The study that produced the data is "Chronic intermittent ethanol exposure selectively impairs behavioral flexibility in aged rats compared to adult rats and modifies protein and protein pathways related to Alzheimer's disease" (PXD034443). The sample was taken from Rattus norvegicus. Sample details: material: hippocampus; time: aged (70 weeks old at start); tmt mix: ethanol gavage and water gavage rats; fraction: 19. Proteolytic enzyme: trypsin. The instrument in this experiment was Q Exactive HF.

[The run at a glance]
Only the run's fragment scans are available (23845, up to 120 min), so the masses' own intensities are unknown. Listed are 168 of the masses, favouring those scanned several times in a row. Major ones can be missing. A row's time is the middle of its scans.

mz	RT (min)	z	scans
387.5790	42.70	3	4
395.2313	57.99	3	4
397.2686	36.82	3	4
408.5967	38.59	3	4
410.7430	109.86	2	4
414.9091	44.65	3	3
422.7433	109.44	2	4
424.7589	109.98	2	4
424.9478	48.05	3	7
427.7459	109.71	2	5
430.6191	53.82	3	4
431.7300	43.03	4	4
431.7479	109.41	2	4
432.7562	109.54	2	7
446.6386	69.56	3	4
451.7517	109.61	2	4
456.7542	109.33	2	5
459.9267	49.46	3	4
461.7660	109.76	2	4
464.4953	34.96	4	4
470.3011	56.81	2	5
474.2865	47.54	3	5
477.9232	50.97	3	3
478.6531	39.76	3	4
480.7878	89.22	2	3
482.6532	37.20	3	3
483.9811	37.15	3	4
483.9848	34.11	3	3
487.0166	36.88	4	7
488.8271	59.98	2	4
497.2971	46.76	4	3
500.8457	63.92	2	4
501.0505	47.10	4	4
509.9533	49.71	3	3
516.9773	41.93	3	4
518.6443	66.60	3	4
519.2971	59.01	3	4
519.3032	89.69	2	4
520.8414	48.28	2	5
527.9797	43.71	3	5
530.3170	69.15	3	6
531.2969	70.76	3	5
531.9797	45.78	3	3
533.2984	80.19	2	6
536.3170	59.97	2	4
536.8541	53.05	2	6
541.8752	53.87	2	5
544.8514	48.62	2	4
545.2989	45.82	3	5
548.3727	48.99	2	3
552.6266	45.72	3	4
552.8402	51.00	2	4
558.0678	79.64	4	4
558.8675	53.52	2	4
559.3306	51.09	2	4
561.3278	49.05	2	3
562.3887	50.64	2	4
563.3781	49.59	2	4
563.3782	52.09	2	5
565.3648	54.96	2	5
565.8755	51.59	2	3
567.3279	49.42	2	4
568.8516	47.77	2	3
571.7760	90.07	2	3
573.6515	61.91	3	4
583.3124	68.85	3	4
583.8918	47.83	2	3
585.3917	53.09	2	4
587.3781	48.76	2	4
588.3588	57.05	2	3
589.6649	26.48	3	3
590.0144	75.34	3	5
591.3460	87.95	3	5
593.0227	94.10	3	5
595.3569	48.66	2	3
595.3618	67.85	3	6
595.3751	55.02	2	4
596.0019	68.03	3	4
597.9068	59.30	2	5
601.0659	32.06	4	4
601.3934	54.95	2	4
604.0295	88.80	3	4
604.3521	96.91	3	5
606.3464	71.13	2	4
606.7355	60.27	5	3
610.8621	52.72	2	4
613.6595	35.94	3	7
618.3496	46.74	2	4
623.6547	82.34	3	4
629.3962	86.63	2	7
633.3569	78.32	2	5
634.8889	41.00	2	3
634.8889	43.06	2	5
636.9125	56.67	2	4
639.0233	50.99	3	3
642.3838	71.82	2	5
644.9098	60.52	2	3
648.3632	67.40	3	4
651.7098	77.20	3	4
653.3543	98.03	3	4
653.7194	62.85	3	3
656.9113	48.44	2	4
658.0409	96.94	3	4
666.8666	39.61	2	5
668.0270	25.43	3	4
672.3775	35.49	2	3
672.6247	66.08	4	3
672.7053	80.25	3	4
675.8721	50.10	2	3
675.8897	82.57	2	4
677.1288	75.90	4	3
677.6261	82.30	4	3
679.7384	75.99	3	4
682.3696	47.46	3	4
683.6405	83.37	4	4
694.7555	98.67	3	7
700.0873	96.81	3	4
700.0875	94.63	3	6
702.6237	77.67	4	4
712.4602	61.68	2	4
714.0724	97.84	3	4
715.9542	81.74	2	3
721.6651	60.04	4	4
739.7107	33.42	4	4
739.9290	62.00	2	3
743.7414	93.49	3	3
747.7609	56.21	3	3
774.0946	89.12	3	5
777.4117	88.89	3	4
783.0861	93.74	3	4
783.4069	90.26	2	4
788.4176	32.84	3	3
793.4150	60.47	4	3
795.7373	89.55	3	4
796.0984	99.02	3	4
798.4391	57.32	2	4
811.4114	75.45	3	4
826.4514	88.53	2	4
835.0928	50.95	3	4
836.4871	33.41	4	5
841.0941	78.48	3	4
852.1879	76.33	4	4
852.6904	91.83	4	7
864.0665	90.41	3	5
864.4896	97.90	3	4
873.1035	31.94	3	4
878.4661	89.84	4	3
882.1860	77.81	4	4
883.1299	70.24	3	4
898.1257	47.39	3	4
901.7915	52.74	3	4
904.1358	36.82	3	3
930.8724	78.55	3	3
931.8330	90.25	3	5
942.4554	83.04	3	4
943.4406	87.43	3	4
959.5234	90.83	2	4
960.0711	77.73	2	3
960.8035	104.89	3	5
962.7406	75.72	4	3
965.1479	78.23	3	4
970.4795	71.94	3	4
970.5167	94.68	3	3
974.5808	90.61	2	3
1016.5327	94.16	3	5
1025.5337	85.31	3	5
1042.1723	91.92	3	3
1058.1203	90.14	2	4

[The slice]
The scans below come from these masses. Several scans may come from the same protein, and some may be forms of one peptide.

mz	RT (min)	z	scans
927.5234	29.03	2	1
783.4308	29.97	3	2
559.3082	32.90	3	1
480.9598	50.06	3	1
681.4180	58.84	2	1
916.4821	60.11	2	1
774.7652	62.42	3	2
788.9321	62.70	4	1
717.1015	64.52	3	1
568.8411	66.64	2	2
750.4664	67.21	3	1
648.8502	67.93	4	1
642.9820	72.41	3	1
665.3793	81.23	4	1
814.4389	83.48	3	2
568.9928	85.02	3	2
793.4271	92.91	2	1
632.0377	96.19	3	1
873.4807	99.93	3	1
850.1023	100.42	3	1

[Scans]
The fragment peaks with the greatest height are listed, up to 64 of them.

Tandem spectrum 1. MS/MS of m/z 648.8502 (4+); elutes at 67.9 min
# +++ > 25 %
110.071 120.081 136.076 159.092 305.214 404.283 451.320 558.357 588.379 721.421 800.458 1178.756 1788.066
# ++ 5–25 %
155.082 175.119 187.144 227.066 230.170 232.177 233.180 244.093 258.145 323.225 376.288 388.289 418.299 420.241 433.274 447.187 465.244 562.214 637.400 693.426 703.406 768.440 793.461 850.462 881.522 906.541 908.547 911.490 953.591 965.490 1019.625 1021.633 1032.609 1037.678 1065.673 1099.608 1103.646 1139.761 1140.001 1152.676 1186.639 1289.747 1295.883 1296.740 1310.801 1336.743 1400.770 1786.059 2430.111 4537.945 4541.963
Peak labels: y1 +K(+304.21) at 451.320; y2 +H at 588.379; y3 +D at 703.406; y4 +P at 800.458; y7 +GLE at 1099.608; y8 +S at 1186.639; y10 +TI at 1400.770; b1 +(+304.21)-V at 404.283; b3 +PG at 558.357; b4 +Y at 721.421; b5 +E at 850.462; b6 +D at 965.490; y5-H2O at 911.490; a1 at 376.288; a4 at 693.426; int(PG) at 155.082; int(DQ) at 244.093; int(ISG) at 258.145; int(PGYE) at 447.187; int(PGYED) at 562.214; imm H at 110.071; imm Y at 136.076; intact tag at 305.214
Top hit: (+304.21)-VPGYEDQVTISGLEPDHK(+304.21)
Assignment confidence: confident
From: Tenascin XB (Tnxb, A0A8I6AJ44)

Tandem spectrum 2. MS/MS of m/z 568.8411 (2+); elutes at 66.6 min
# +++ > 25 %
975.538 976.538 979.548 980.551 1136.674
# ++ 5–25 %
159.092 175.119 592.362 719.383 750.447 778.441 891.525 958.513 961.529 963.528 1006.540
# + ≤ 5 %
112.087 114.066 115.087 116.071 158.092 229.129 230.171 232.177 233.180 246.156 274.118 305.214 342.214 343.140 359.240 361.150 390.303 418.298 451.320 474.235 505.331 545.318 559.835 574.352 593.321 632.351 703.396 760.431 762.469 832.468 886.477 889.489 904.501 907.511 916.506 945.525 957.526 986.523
Peak labels: y1 +R at 175.119; y2 +A at 246.156; y5 +WTV at 632.351; y6 +S at 719.383; b1 +(+304.21)-L at 418.298; b2 +S at 505.331; b5 +WTV at 891.525; y1-NH3 at 158.092; y2-NH3 at 229.129; a1 at 390.303; p-H2O^2+ at 559.835; p at 1136.674; imm R-NH3 at 112.087; imm W at 159.092; intact tag at 305.214
Top hit: (+304.21)-LSWTVAR
Assignment confidence: probable
From: Tenascin XB (Tnxb, A0A8I6AJ44)

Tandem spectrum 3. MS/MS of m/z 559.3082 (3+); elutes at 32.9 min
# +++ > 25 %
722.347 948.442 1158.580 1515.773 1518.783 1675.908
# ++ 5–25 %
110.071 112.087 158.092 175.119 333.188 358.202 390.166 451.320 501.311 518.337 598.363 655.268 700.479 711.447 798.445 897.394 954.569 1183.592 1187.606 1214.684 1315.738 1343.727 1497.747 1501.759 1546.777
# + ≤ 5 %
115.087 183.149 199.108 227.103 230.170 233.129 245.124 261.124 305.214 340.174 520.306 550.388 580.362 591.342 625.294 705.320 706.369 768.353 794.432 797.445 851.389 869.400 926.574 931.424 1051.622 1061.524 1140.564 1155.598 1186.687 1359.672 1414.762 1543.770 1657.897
Peak labels: y1 +R at 175.119; y3 +AS at 333.188; y5 +YE at 625.294; y6 +P at 722.347; y7 +E at 851.389; y8 +P at 948.442; y9 +L at 1061.524; y10 +P at 1158.580; b2 +(+304.21)-GR at 518.337; b6 at 954.569; b7 +P at 1051.622; b8 +Y at 1214.684; b9 +E at 1343.727; b10 +A at 1414.762; y1-NH3 at 158.092; y2-NH3 at 245.124; y6-NH3 at 705.320; y10-H2O at 1140.564; b2-NH3 at 501.311; b3-NH3 at 598.363; b4-NH3 at 711.447; a6 at 926.574; a8 at 1186.687; a9 at 1315.738; p at 1675.908; int(EPY) at 390.166; imm R-NH3 at 112.087; intact tag at 305.214
Top hit: (+304.21)-GRPLPEPYEASR
Assignment confidence: confident
From: Lethal(2) giant larvae protein homolog 1 (Llgl1, G3V6I1)

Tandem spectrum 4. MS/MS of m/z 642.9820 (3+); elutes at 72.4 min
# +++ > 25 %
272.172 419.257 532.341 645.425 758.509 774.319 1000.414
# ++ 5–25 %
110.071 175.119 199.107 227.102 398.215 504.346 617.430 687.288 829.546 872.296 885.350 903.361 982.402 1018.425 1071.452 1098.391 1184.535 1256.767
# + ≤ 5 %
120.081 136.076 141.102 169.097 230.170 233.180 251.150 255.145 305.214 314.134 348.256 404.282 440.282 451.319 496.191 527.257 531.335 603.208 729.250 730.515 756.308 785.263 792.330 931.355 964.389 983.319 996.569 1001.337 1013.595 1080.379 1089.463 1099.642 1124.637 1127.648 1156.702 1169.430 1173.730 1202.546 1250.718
Peak labels: y1 +R at 175.119; y2 +P at 272.172; y4 +GS(+79.97) at 496.191; y6 +C(+57.02)E at 785.263; y7 +S at 872.296; y8 +E at 1001.337; y9 +P at 1098.391; y10 +A at 1169.430; b1 +(+304.21)-N at 419.257; b2 +I at 532.341; b3 +I at 645.425; b4 +L at 758.509; b5 +A at 829.546; y2-NH3 at 255.145; y4-H3PO4 at 398.215; y5-H3PO4 at 527.257; y6-H3PO4 at 687.288; y7-H3PO4 at 774.319; y8-H3PO4 at 903.361; y8-H2O at 983.319; y9-H3PO4 at 1000.414; y9-H2O at 1080.379; y10-H3PO4 at 1071.452; y11-H3PO4 at 1184.535; a2 at 504.346; a3 at 617.430; a4 at 730.515; int(AP-CO) at 141.102; int(AP) at 169.097; int(PE-CO) at 199.107; int(PE) at 227.102; int(PES) at 314.134; int(PESC(+57.02)E) at 603.208; intact tag at 305.214
Top hit: (+304.21)-NIILAPESC(+57.02)EGS(+79.97)PR
Assignment confidence: confident
From: Lethal(2) giant larvae protein homolog 1 (Llgl1, G3V6I1)

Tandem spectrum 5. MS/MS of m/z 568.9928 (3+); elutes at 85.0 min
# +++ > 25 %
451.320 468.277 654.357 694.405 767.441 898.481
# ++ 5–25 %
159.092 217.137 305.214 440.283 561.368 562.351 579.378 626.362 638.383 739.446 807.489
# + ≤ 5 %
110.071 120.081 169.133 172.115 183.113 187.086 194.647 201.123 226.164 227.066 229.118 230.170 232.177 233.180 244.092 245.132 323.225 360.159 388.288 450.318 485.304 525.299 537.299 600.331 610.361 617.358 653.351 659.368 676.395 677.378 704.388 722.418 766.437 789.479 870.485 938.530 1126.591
Peak labels: y1 +K(+304.21) at 451.320; y1^2+ at 226.164; y2 +Q at 579.378; y3 +D at 694.405; y4 +L at 807.489; y5 +M at 938.530; b1 +(+304.21)-Y at 468.277; b2 +W at 654.357; b3 +L at 767.441; b4 +M at 898.481; b6 +LD at 1126.591; y2-H2O at 561.368; y2-NH3 at 562.351; y3-H2O at 676.395; y3-NH3 at 677.378; y4-H2O at 789.479; a1 at 440.283; a2 at 626.362; a3 at 739.446; a4 at 870.485; int(LD-CO) at 201.123; int(LM-CO) at 217.137; int(LD) at 229.118; int(DQ) at 244.092; int(LM) at 245.132; int(MLD) at 360.159; imm W at 159.092; intact tag at 305.214
Top hit: (+304.21)-YWLMLDQK(+304.21)
Assignment confidence: confident
From: Prostaglandin E synthase 2 (Ptges2, D4AE56)

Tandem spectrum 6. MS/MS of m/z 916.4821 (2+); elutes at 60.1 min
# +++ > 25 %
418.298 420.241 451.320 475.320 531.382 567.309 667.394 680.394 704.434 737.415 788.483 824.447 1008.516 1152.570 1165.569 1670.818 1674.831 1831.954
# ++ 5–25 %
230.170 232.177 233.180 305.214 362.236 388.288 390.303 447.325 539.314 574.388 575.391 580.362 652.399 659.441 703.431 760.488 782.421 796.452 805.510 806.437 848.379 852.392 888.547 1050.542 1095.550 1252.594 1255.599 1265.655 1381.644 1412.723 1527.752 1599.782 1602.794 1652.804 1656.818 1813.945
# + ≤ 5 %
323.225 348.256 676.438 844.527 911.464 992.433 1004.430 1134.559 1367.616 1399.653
Peak labels: y1 +K(+304.21) at 451.320; y2 +E at 580.362; y3 +S at 667.394; y4 +D at 782.421; y5 +E at 911.464; y6 +P at 1008.516; y7 +S at 1095.550; y8 +G at 1152.570; y9 +L at 1265.655; y10 +F at 1412.723; b1 +(+304.21)-D at 420.241; b2 +F at 567.309; b3 +L at 680.394; b4 +G at 737.415; b5 +S at 824.447; b7 +PE at 1050.542; b8 +D at 1165.569; b9 +S at 1252.594; b10 +E at 1381.644; y8-H2O at 1134.559; b5-H2O at 806.437; a2 at 539.314; a3 at 652.399; a5 at 796.452; p at 1831.954; intact tag at 305.214
Top hit: (+304.21)-DFLGSPEDSEK(+304.21)
Assignment confidence: confident
From: Lethal(2) giant larvae protein homolog 1 (Llgl1, G3V6I1)

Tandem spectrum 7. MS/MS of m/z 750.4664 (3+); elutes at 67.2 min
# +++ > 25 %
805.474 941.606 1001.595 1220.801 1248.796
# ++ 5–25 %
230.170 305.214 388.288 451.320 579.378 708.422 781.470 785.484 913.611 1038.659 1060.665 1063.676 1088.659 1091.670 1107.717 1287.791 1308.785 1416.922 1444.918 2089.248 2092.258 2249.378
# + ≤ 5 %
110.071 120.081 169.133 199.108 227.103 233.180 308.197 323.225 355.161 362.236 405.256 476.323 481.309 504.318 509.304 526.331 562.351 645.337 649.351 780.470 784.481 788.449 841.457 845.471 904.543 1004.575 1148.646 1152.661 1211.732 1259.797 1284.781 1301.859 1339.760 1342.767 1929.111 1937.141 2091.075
Peak labels: y1 +K(+304.21) at 451.320; y2 +Q at 579.378; y3 +E at 708.422; y4 +P at 805.474; y5 +V at 904.543; y6 +P at 1001.595; y8 +PI at 1211.732; y9 +P at 1308.785; b1 +(+304.21)-G at 362.236; b2 +F at 509.304; b3 +K(+304.21) at 941.606; b4 +P at 1038.659; b6 +PI at 1248.796; b8 +PV at 1444.918; y2-NH3 at 562.351; y4-NH3 at 788.449; a2 at 481.309; a3 at 913.611; a6 at 1220.801; a8 at 1416.922; p at 2249.378; int(PE-CO) at 199.108; int(PE) at 227.103; int(PPI) at 308.197; int(PEQ) at 355.161; int(PPIPV) at 504.318; imm F at 120.081; intact tag at 305.214
Top hit: (+304.21)-GFK(+304.21)PPIPVPEQK(+304.21)
Assignment confidence: confident
From: RCG40012, isoform CRA_a (Pgm2l1, A6I6M0)

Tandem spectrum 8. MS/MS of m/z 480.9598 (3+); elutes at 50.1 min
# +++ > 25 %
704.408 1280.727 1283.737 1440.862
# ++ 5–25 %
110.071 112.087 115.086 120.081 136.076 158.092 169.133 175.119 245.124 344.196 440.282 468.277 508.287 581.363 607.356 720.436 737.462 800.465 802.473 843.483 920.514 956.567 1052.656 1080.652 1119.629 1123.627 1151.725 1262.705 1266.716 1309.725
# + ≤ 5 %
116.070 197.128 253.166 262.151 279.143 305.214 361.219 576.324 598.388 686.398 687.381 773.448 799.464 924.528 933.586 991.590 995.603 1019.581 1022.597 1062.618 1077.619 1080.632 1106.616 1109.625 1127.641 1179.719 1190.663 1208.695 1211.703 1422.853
Peak labels: y1 +R at 175.119; y2 +S at 262.151; y3 +V at 361.219; y4 +F at 508.287; y5 +V at 607.356; y6 +P at 704.408; b1 +(+304.21)-Y at 468.277; b2 +I at 581.363; b3 +R at 737.462; b5 +PV at 933.586; b6 +F at 1080.652; b7 +V at 1179.719; y1-NH3 at 158.092; y2-NH3 at 245.124; y3-NH3 at 344.196; y6-H2O at 686.398; y6-NH3 at 687.381; y7-NH3 at 843.483; y8-NH3 at 956.567; b3-NH3 at 720.436; a1 at 440.282; a6 at 1052.656; a7 at 1151.725; p at 1440.862; imm R-NH3 at 112.087; imm F at 120.081; imm Y at 136.076; intact tag at 305.214
Top hit: (+304.21)-YIRPVFVSR
Assignment confidence: confident
From: Lysophosphatidylcholine acyltransferase 1 (Lpcat1, Q1HAQ0)

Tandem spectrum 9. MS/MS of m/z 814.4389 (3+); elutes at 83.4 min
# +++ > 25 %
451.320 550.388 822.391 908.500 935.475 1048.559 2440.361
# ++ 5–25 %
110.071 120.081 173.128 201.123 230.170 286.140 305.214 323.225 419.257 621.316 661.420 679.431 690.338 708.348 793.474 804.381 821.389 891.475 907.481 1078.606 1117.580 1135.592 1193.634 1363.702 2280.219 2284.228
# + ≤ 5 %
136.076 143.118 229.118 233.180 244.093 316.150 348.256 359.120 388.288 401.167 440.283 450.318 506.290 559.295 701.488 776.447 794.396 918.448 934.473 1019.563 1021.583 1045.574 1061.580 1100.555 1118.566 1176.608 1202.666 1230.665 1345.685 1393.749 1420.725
Peak labels: y1 +K(+304.21) at 451.320; y2 +V at 550.388; y3 +E at 679.431; y4 +N at 793.474; y5 +D at 908.500; y6 +L at 1021.583; y7 +G at 1078.606; y8 +D at 1193.634; y10 +SL at 1393.749; b1 +(+304.21)-N at 419.257; b2 +S at 506.290; b3 +D at 621.316; b4 +S at 708.348; b5 +N at 822.391; b6 +L at 935.475; b7 +L at 1048.559; b8 +S at 1135.592; b10 +LD at 1363.702; b11 +G at 1420.725; y3-H2O at 661.420; y4-NH3 at 776.447; y5-NH3 at 891.475; y7-NH3 at 1061.580; y8-NH3 at 1176.608; b4-H2O at 690.338; b5-H2O at 804.381; b6-NH3 at 918.448; b8-H2O at 1117.580; b8-NH3 at 1118.566; b9-H2O at 1230.665; b10-H2O at 1345.685; a5 at 794.396; a6 at 907.481; int(LS-CO) at 173.128; int(LS) at 201.123; int(LD) at 229.118; int(NE) at 244.093; int(LDG) at 286.140; int(SLD) at 316.150; int(DNE) at 359.120; int(DGLD) at 401.167; intact tag at 305.214
Top hit: (+304.21)-NSDSNLLSLDGLDNEVK(+304.21)
Assignment confidence: confident
From: Trafficking protein particle complex subunit 8 (Trappc8, F1M9W9)

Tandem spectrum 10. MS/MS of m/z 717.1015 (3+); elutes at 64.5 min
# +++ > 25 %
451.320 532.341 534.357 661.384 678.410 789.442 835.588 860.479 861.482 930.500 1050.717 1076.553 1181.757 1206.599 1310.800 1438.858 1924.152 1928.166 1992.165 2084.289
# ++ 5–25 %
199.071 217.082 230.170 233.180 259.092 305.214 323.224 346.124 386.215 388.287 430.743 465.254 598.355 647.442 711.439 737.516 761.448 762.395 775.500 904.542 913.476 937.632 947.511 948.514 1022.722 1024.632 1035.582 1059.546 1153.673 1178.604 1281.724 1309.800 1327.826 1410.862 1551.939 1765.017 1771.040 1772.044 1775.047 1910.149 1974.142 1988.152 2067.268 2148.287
Peak labels: y1 +K(+304.21) at 451.320; y2 +M(+15.99) at 598.355; y3 +L at 711.439; b1 +(+304.21)-K(+304.21) at 737.516; b3 +VT at 937.632; b4 +L at 1050.717; b5 +M at 1181.757; b6 +E at 1310.800; b7 +Q at 1438.858; b8 +L at 1551.939; y2-CH4SO at 534.357; y3-CH4SO at 647.442; y4-CH4SO at 775.500; y5-CH4SO at 904.542; y6-CH4SO at 1035.582; a4 at 1022.722; a7 at 1410.862; intact tag at 305.214
Top hit: (+304.21)-K(+304.21)VTLMEQLM(+15.99)K(+304.21)
Assignment confidence: confident
From: RCG40012, isoform CRA_a (Pgm2l1, A6I6M0)

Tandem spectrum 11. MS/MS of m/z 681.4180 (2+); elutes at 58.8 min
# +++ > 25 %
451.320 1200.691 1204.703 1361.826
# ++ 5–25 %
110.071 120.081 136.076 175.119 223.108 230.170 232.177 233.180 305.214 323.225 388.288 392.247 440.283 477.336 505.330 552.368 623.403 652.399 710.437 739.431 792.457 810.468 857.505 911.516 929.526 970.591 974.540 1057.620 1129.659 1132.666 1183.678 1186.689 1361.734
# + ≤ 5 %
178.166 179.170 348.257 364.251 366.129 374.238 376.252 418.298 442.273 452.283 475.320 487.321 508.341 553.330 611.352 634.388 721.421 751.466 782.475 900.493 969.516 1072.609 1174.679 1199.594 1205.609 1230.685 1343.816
Peak labels: y1 +K(+304.21) at 451.320; y2 +T at 552.368; y3 +A at 623.403; y4 +S at 710.437; y5 +F at 857.505; y6 +L at 970.591; b1 +(+304.21)-S at 392.247; b2 +L at 505.330; b3 +F at 652.399; b4 +S at 739.431; b5 +A at 810.468; b6 +T at 911.516; b2-H2O at 487.321; b3-H2O at 634.388; b4-H2O at 721.421; b5-H2O at 792.457; a1 at 364.251; a2 at 477.336; a5 at 782.475; p at 1361.826; imm F at 120.081; intact tag at 305.214
Top hit: (+304.21)-SLFSATK(+304.21)
Assignment confidence: confident
From: Trafficking protein particle complex subunit 8 (Trappc8, F1M9W9)

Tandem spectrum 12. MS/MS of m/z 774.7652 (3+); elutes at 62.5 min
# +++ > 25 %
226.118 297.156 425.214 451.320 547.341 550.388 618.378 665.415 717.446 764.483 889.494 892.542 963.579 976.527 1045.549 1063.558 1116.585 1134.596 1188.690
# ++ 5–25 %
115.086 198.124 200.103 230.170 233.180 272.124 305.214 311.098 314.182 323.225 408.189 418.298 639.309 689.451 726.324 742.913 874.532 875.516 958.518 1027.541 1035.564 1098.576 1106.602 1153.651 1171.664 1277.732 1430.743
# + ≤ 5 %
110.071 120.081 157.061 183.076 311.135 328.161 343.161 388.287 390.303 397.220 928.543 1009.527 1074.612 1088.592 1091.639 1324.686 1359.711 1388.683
Peak labels: y1 +K(+304.21) at 451.320; y2 +V at 550.388; y3 +D at 665.415; y4 +V at 764.483; y5 +Q at 892.542; y6 +A at 963.579; y7 +Q at 1091.639; y8 +P at 1188.690; b1 +(+304.21)-I at 418.298; b2 +E at 547.341; b3 +A at 618.378; b4 +V at 717.446; b6 +GD at 889.494; b7 +S at 976.527; b8 +S at 1063.558; b9 +A at 1134.596; b11 +PQ at 1359.711; b12 +A at 1430.743; y5-H2O at 874.532; y5-NH3 at 875.516; y7-NH3 at 1074.612; y8-NH3 at 1171.664; b7-H2O at 958.518; b8-H2O at 1045.549; b9-H2O at 1116.585; a1 at 390.303; a4 at 689.451; a8 at 1035.564; a9 at 1106.602; int(PQ-CO) at 198.124; int(QA) at 200.103; int(PQ) at 226.118; int(VGD) at 272.124; int(APQ) at 297.156; int(QAQ) at 328.161; int(QVD) at 343.161; int(PQAQ) at 425.214; int(PQAQVD) at 639.309; intact tag at 305.214
Top hit: (+304.21)-IEAVGDSSAPQAQVDVK(+304.21)
Assignment confidence: confident
From: RNA polymerase II-associated protein 3 (Rpap3, Q68FQ7)

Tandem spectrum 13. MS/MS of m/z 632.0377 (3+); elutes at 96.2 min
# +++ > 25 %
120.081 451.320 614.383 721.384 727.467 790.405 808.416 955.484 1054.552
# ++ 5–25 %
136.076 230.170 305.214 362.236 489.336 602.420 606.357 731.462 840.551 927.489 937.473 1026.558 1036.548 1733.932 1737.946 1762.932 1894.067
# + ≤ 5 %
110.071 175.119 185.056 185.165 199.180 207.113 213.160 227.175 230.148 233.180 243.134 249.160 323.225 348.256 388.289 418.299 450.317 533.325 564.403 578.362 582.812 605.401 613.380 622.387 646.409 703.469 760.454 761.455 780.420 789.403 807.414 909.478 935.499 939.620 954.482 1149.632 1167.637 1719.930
Peak labels: y1 +K(+304.21) at 451.320; y2 +Y at 614.383; y3 +L at 727.467; y4 +I at 840.551; y5 +V at 939.620; b1 +(+304.21)-G at 362.236; b3 +PF at 606.357; b4 +D at 721.384; b5 +S at 808.416; b6 +F at 955.484; b7 +V at 1054.552; b8 +I at 1167.637; b5-H2O at 790.405; b6-H2O at 937.473; b7-H2O at 1036.548; b8-H2O at 1149.632; a3 at 578.362; a5 at 780.420; a6 at 927.489; a7 at 1026.558; int(VI-CO) at 185.165; int(IL-CO) at 199.180; int(VI) at 213.160; int(IL) at 227.175; imm F at 120.081; imm Y at 136.076; intact tag at 305.214
Top hit: (+304.21)-GPFDSFVILYK(+304.21)
Assignment confidence: confident
From: Tenascin XB (Tnxb, A0A8I6AJ44)

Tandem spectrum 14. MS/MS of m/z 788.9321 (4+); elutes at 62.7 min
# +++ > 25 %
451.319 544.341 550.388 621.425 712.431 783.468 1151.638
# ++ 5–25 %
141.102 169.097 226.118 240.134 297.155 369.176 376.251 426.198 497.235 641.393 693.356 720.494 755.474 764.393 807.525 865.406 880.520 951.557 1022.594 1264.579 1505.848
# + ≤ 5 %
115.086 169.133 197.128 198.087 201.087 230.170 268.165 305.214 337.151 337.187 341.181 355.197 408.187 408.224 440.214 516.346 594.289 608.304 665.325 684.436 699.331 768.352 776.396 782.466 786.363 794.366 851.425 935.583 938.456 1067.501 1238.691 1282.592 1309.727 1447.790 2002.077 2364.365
Peak labels: y1 +K(+304.21) at 451.319; y2 +V at 550.388; y3 +A at 621.425; y4 +V at 720.494; y5 +S at 807.525; y6 +Q at 935.583; y9 +SSE at 1238.691; y10 +A at 1309.727; y12 +PV at 1505.848; b1 +(+304.21)-A at 376.251; b3 +PA at 544.341; b4 +P at 641.393; b5 +A at 712.431; b6 +A at 783.468; b7 +P at 880.520; b8 +A at 951.557; b9 +A at 1022.594; b10 +E at 1151.638; b13 +PQA at 1447.790; a3 at 516.346; a5 at 684.436; a6 at 755.474; int(PA-CO) at 141.102; int(PA) at 169.097; int(PV-CO) at 169.133; int(PV) at 197.128; int(AE) at 201.087; int(PQ) at 226.118; int(APA) at 240.134; int(APV) at 268.165; int(PQA) at 297.155; int(PAPA) at 337.187; int(PVAS) at 355.197; int(PAAE) at 369.176; int(PAPAA) at 408.224; int(AEPQ) at 426.198; int(PQAEA) at 497.235; int(PAAEPQ) at 594.289; intact tag at 305.214
Top hit: (+304.21)-APAPAAPAAEPQAEAPVASSEQSVAVK(+304.21)
Assignment confidence: confident
From: Brain acid soluble protein 1 (Basp1, Q05175)

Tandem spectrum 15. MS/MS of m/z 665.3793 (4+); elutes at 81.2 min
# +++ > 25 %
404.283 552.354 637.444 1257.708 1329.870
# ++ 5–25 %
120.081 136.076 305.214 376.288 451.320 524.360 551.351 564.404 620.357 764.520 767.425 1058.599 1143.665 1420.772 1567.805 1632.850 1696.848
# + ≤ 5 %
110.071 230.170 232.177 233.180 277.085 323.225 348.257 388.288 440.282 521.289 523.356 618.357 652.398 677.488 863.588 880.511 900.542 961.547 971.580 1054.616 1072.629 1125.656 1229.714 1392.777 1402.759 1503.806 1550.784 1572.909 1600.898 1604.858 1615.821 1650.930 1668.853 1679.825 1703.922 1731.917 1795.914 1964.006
Peak labels: y6 at 618.357; y9 +PFV at 961.547; y10 +P at 1058.599; y12 +C(+57.02)K(+304.21) at 1650.930; b2 +(+304.21)-SE at 521.289; b3 +V at 620.357; b4 +F at 767.425; b5 +I at 880.511; b8 +QC(+57.02)K(+304.21) at 1600.898; a8 at 1572.909; imm F at 120.081; intact tag at 305.214
Top hit: (+304.21)-SEVFIQC(+57.02)K(+304.21)PPFVLVGSSR
Assignment confidence: probable
From: Multiple domain complement regulator 1 (Csmd1, Q45NC2)

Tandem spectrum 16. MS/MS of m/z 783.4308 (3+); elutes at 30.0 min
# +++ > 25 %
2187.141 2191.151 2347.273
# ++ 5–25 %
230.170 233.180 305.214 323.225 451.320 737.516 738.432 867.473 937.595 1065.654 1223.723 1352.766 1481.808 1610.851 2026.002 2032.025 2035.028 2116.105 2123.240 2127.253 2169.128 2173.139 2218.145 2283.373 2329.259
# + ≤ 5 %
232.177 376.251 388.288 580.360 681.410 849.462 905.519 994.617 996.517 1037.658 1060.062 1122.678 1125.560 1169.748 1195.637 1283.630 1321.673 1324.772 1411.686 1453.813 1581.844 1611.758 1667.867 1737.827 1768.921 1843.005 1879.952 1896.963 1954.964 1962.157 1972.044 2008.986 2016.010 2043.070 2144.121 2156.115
Peak labels: y1 +K(+304.21) at 451.320; y2 +Q(+0.98) at 580.360; y3 +T at 681.410; y4 +G at 738.432; y5 +E at 867.473; y6 +E at 996.517; y7 +E at 1125.560; y9 +GT at 1283.630; y11 +GA at 1411.686; y13 +AE at 1611.758; b1 +(+304.21)-K(+304.21) at 737.516; b3 +AE at 937.595; b4 +G at 994.617; b5 +A at 1065.654; b6 +G at 1122.678; b7 +T at 1223.723; b8 +E at 1352.766; b9 +E at 1481.808; b10 +E at 1610.851; b11 +G at 1667.867; b12 +T at 1768.921; y5-H2O at 849.462; b13-H2O at 1879.952; a5 at 1037.658; a8 at 1324.772; a9 at 1453.813; intact tag at 305.214
Top hit: (+304.21)-K(+304.21)AEGAGTEEEGTQ(+0.98)K(+304.21)
Assignment confidence: confident
From: Brain acid soluble protein 1 (Basp1, Q05175)

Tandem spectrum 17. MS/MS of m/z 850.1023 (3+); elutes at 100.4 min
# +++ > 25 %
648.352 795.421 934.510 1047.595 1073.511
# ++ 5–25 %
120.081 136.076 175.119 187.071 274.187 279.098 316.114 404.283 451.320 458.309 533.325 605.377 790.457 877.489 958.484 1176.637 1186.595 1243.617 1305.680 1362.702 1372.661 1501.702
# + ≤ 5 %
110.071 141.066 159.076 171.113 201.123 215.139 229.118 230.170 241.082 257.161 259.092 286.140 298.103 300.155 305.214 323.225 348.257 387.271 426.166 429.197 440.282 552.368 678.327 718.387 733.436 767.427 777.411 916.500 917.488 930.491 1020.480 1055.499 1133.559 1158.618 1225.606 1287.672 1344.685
Peak labels: y1 +R at 175.119; y2 +V at 274.187; y3 +I at 387.271; y4 +A at 458.309; y5 +F at 605.377; y6 +Q at 733.436; y7 +G at 790.457; y8 +S at 877.489; y9 +G at 934.510; y10 +L at 1047.595; y11 +E at 1176.637; y12 +E at 1305.680; y13 +G at 1362.702; b1 +(+304.21)-V at 404.283; b2 +E at 533.325; b3 +D at 648.352; b4 +F at 795.421; b5 +Y at 958.484; b6 +D at 1073.511; b7 +I at 1186.595; b8 +G at 1243.617; b9 +E at 1372.661; b10 +E at 1501.702; y2-NH3 at 257.161; y9-H2O at 916.500; y9-NH3 at 917.488; y11-H2O at 1158.618; y12-H2O at 1287.672; y13-H2O at 1344.685; b4-H2O at 777.411; b6-H2O at 1055.499; b8-H2O at 1225.606; a4 at 767.427; a5 at 930.491; int(GE-CO) at 159.076; int(IG) at 171.113; int(GE) at 187.071; int(DI-CO) at 201.123; int(DI) at 229.118; int(EE-H2O) at 241.082; int(EE) at 259.092; int(YD) at 279.098; int(DIG) at 286.140; int(GEE-H2O) at 298.103; int(IGE) at 300.155; int(GEE) at 316.114; int(DFY) at 426.166; int(IGEE) at 429.197; imm F at 120.081; imm Y at 136.076; intact tag at 305.214
Top hit: (+304.21)-VEDFYDIGEELGSGQFAIVR
Assignment confidence: confident
From: non-specific serine/threonine protein kinase (Dapk2, A0A8I6GD46)

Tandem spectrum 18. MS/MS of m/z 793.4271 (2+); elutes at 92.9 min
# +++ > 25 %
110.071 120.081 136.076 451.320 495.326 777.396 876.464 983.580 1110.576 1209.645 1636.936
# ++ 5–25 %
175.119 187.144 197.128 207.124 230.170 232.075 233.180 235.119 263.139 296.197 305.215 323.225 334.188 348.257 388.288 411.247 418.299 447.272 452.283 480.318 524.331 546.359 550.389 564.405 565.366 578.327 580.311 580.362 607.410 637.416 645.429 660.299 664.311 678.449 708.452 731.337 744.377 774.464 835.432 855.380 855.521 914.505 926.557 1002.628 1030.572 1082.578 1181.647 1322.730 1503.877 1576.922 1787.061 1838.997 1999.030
Peak labels: y1 +R at 175.119; y3 +HV at 411.247; y4 +L at 524.331; y5 +I at 637.416; y6 +A at 708.452; y7 +F at 855.521; y8 +A at 926.557; y9 +G at 983.580; b1 +(+304.21)-F at 452.283; b3 +C(+47.98)G at 660.299; b4 +A at 731.337; imm H at 110.071; imm F at 120.081; intact tag at 305.215
Top hit: (+304.21)-FC(+47.98)GAFAILHVR
Assignment confidence: probable
From: RCG40012, isoform CRA_a (Pgm2l1, A6I6M0)

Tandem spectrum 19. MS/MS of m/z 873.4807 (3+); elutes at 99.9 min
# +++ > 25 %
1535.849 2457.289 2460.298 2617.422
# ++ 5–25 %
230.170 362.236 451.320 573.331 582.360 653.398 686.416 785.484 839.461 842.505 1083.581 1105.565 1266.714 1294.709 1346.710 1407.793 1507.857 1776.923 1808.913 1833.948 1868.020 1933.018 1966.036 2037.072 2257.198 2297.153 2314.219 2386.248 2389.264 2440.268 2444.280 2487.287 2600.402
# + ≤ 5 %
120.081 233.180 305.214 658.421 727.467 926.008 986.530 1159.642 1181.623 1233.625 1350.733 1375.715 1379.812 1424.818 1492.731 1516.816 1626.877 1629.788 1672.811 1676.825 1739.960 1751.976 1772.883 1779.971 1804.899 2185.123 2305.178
Peak labels: none made
Top hit: none found

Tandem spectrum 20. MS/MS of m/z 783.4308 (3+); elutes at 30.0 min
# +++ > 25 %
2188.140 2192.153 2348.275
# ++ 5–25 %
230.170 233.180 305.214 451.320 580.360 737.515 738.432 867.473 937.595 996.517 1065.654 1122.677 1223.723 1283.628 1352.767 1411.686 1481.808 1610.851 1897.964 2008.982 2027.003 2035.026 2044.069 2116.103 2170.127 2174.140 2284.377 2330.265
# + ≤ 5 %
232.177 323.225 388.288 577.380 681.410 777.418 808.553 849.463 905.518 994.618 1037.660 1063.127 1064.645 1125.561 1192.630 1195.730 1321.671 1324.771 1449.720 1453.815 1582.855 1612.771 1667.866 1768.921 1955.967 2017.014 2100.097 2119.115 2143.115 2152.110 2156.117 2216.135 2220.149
The same precursor as scan 16 and at about the same time. The peaks in common include scan 16's y2, y3, y4, y5, y6, y7, y9 and y11.
Peak labels: y1 +K(+304.21) at 451.320; y2 +Q(+0.98) at 580.360; y3 +T at 681.410; y4 +G at 738.432; y5 +E at 867.473; y6 +E at 996.517; y7 +E at 1125.561; y9 +GT at 1283.628; y11 +GA at 1411.686; b1 +(+304.21)-K(+304.21) at 737.515; b2 +A at 808.553; b3 +E at 937.595; b4 +G at 994.618; b5 +A at 1065.654; b6 +G at 1122.677; b7 +T at 1223.723; b8 +E at 1352.767; b9 +E at 1481.808; b10 +E at 1610.851; b11 +G at 1667.866; b12 +T at 1768.921; b13 +Q(+0.98) at 1897.964; y5-H2O at 849.463; a5 at 1037.660; a7 at 1195.730; a8 at 1324.771; a9 at 1453.815; a10 at 1582.855; p at 2348.275; intact tag at 305.214
Top hit: (+304.21)-K(+304.21)AEGAGTEEEGTQ(+0.98)K(+304.21)
Assignment confidence: confident
From: Brain acid soluble protein 1 (Basp1, Q05175)

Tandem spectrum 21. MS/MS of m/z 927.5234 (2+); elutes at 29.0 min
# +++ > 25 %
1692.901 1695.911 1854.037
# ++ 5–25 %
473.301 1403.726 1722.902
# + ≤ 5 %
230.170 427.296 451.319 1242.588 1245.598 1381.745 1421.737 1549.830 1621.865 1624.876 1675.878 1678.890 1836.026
Peak labels: none made
Top hit: unassigned

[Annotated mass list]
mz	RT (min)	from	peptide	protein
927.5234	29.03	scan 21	unknown	-
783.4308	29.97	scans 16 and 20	(+304.21)-K(+304.21)AEGAGTEEEGTQ(+0.98)K(+304.21)	Basp1
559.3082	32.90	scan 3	(+304.21)-GRPLPEPYEASR	Llgl1
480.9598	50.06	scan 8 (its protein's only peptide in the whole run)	(+304.21)-YIRPVFVSR	Lpcat1 (rests on one peptide)
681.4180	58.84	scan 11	(+304.21)-SLFSATK(+304.21)	Trappc8
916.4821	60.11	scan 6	(+304.21)-DFLGSPEDSEK(+304.21)	Llgl1
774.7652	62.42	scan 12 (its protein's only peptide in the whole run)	(+304.21)-IEAVGDSSAPQAQVDVK(+304.21)	Rpap3 (rests on one peptide)
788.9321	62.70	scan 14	(+304.21)-APAPAAPAAEPQAEAPVASSEQSVAVK(+304.21)	Basp1
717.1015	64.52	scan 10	(+304.21)-K(+304.21)VTLMEQLM(+15.99)K(+304.21)	Pgm2l1
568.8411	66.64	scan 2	(+304.21)-LSWTVAR	Tnxb
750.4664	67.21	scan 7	(+304.21)-GFK(+304.21)PPIPVPEQK(+304.21)	Pgm2l1
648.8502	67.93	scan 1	(+304.21)-VPGYEDQVTISGLEPDHK(+304.21)	Tnxb
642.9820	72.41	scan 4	(+304.21)-NIILAPESC(+57.02)EGS(+79.97)PR	Llgl1
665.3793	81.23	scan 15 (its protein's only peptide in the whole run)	(+304.21)-SEVFIQC(+57.02)K(+304.21)PPFVLVGSSR	Csmd1 (rests on one peptide)
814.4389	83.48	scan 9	(+304.21)-NSDSNLLSLDGLDNEVK(+304.21)	Trappc8
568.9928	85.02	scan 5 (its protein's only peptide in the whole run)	(+304.21)-YWLMLDQK(+304.21)	Ptges2 (rests on one peptide)
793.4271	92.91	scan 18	(+304.21)-FC(+47.98)GAFAILHVR	Pgm2l1
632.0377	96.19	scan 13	(+304.21)-GPFDSFVILYK(+304.21)	Tnxb
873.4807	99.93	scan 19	unknown	-
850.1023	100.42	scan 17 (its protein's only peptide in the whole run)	(+304.21)-VEDFYDIGEELGSGQFAIVR	Dapk2 (rests on one peptide)

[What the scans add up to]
- Scans 1, 2 and 13: 3 peptides of Tenascin XB (Tnxb, A0A8I6AJ44). These scans cover residues 1503-1520 and 1642-1659 of its 4433 residues.
- Scans 3, 4 and 6: 3 peptides of Lethal(2) giant larvae protein homolog 1 (Llgl1, G3V6I1). These scans cover residues 799-810, 977-990 and 1038-1048 of its 1067 residues.
- Scans 7, 10 and 18: 3 peptides of RCG40012, isoform CRA_a (Pgm2l1, A6I6M0). These scans cover residues 281-292, 467-476 and 518-528 of its 621 residues.
- Scans 9 and 11: 2 peptides of Trafficking protein particle complex subunit 8 (Trappc8, F1M9W9). These scans cover residues 272-288 and 384-390 of its 1440 residues.
- Scans 14, 16 and 20: 2 peptides of Brain acid soluble protein 1 (Basp1, Q05175). These scans cover residues 25-38 and 193-219 of its 220 residues.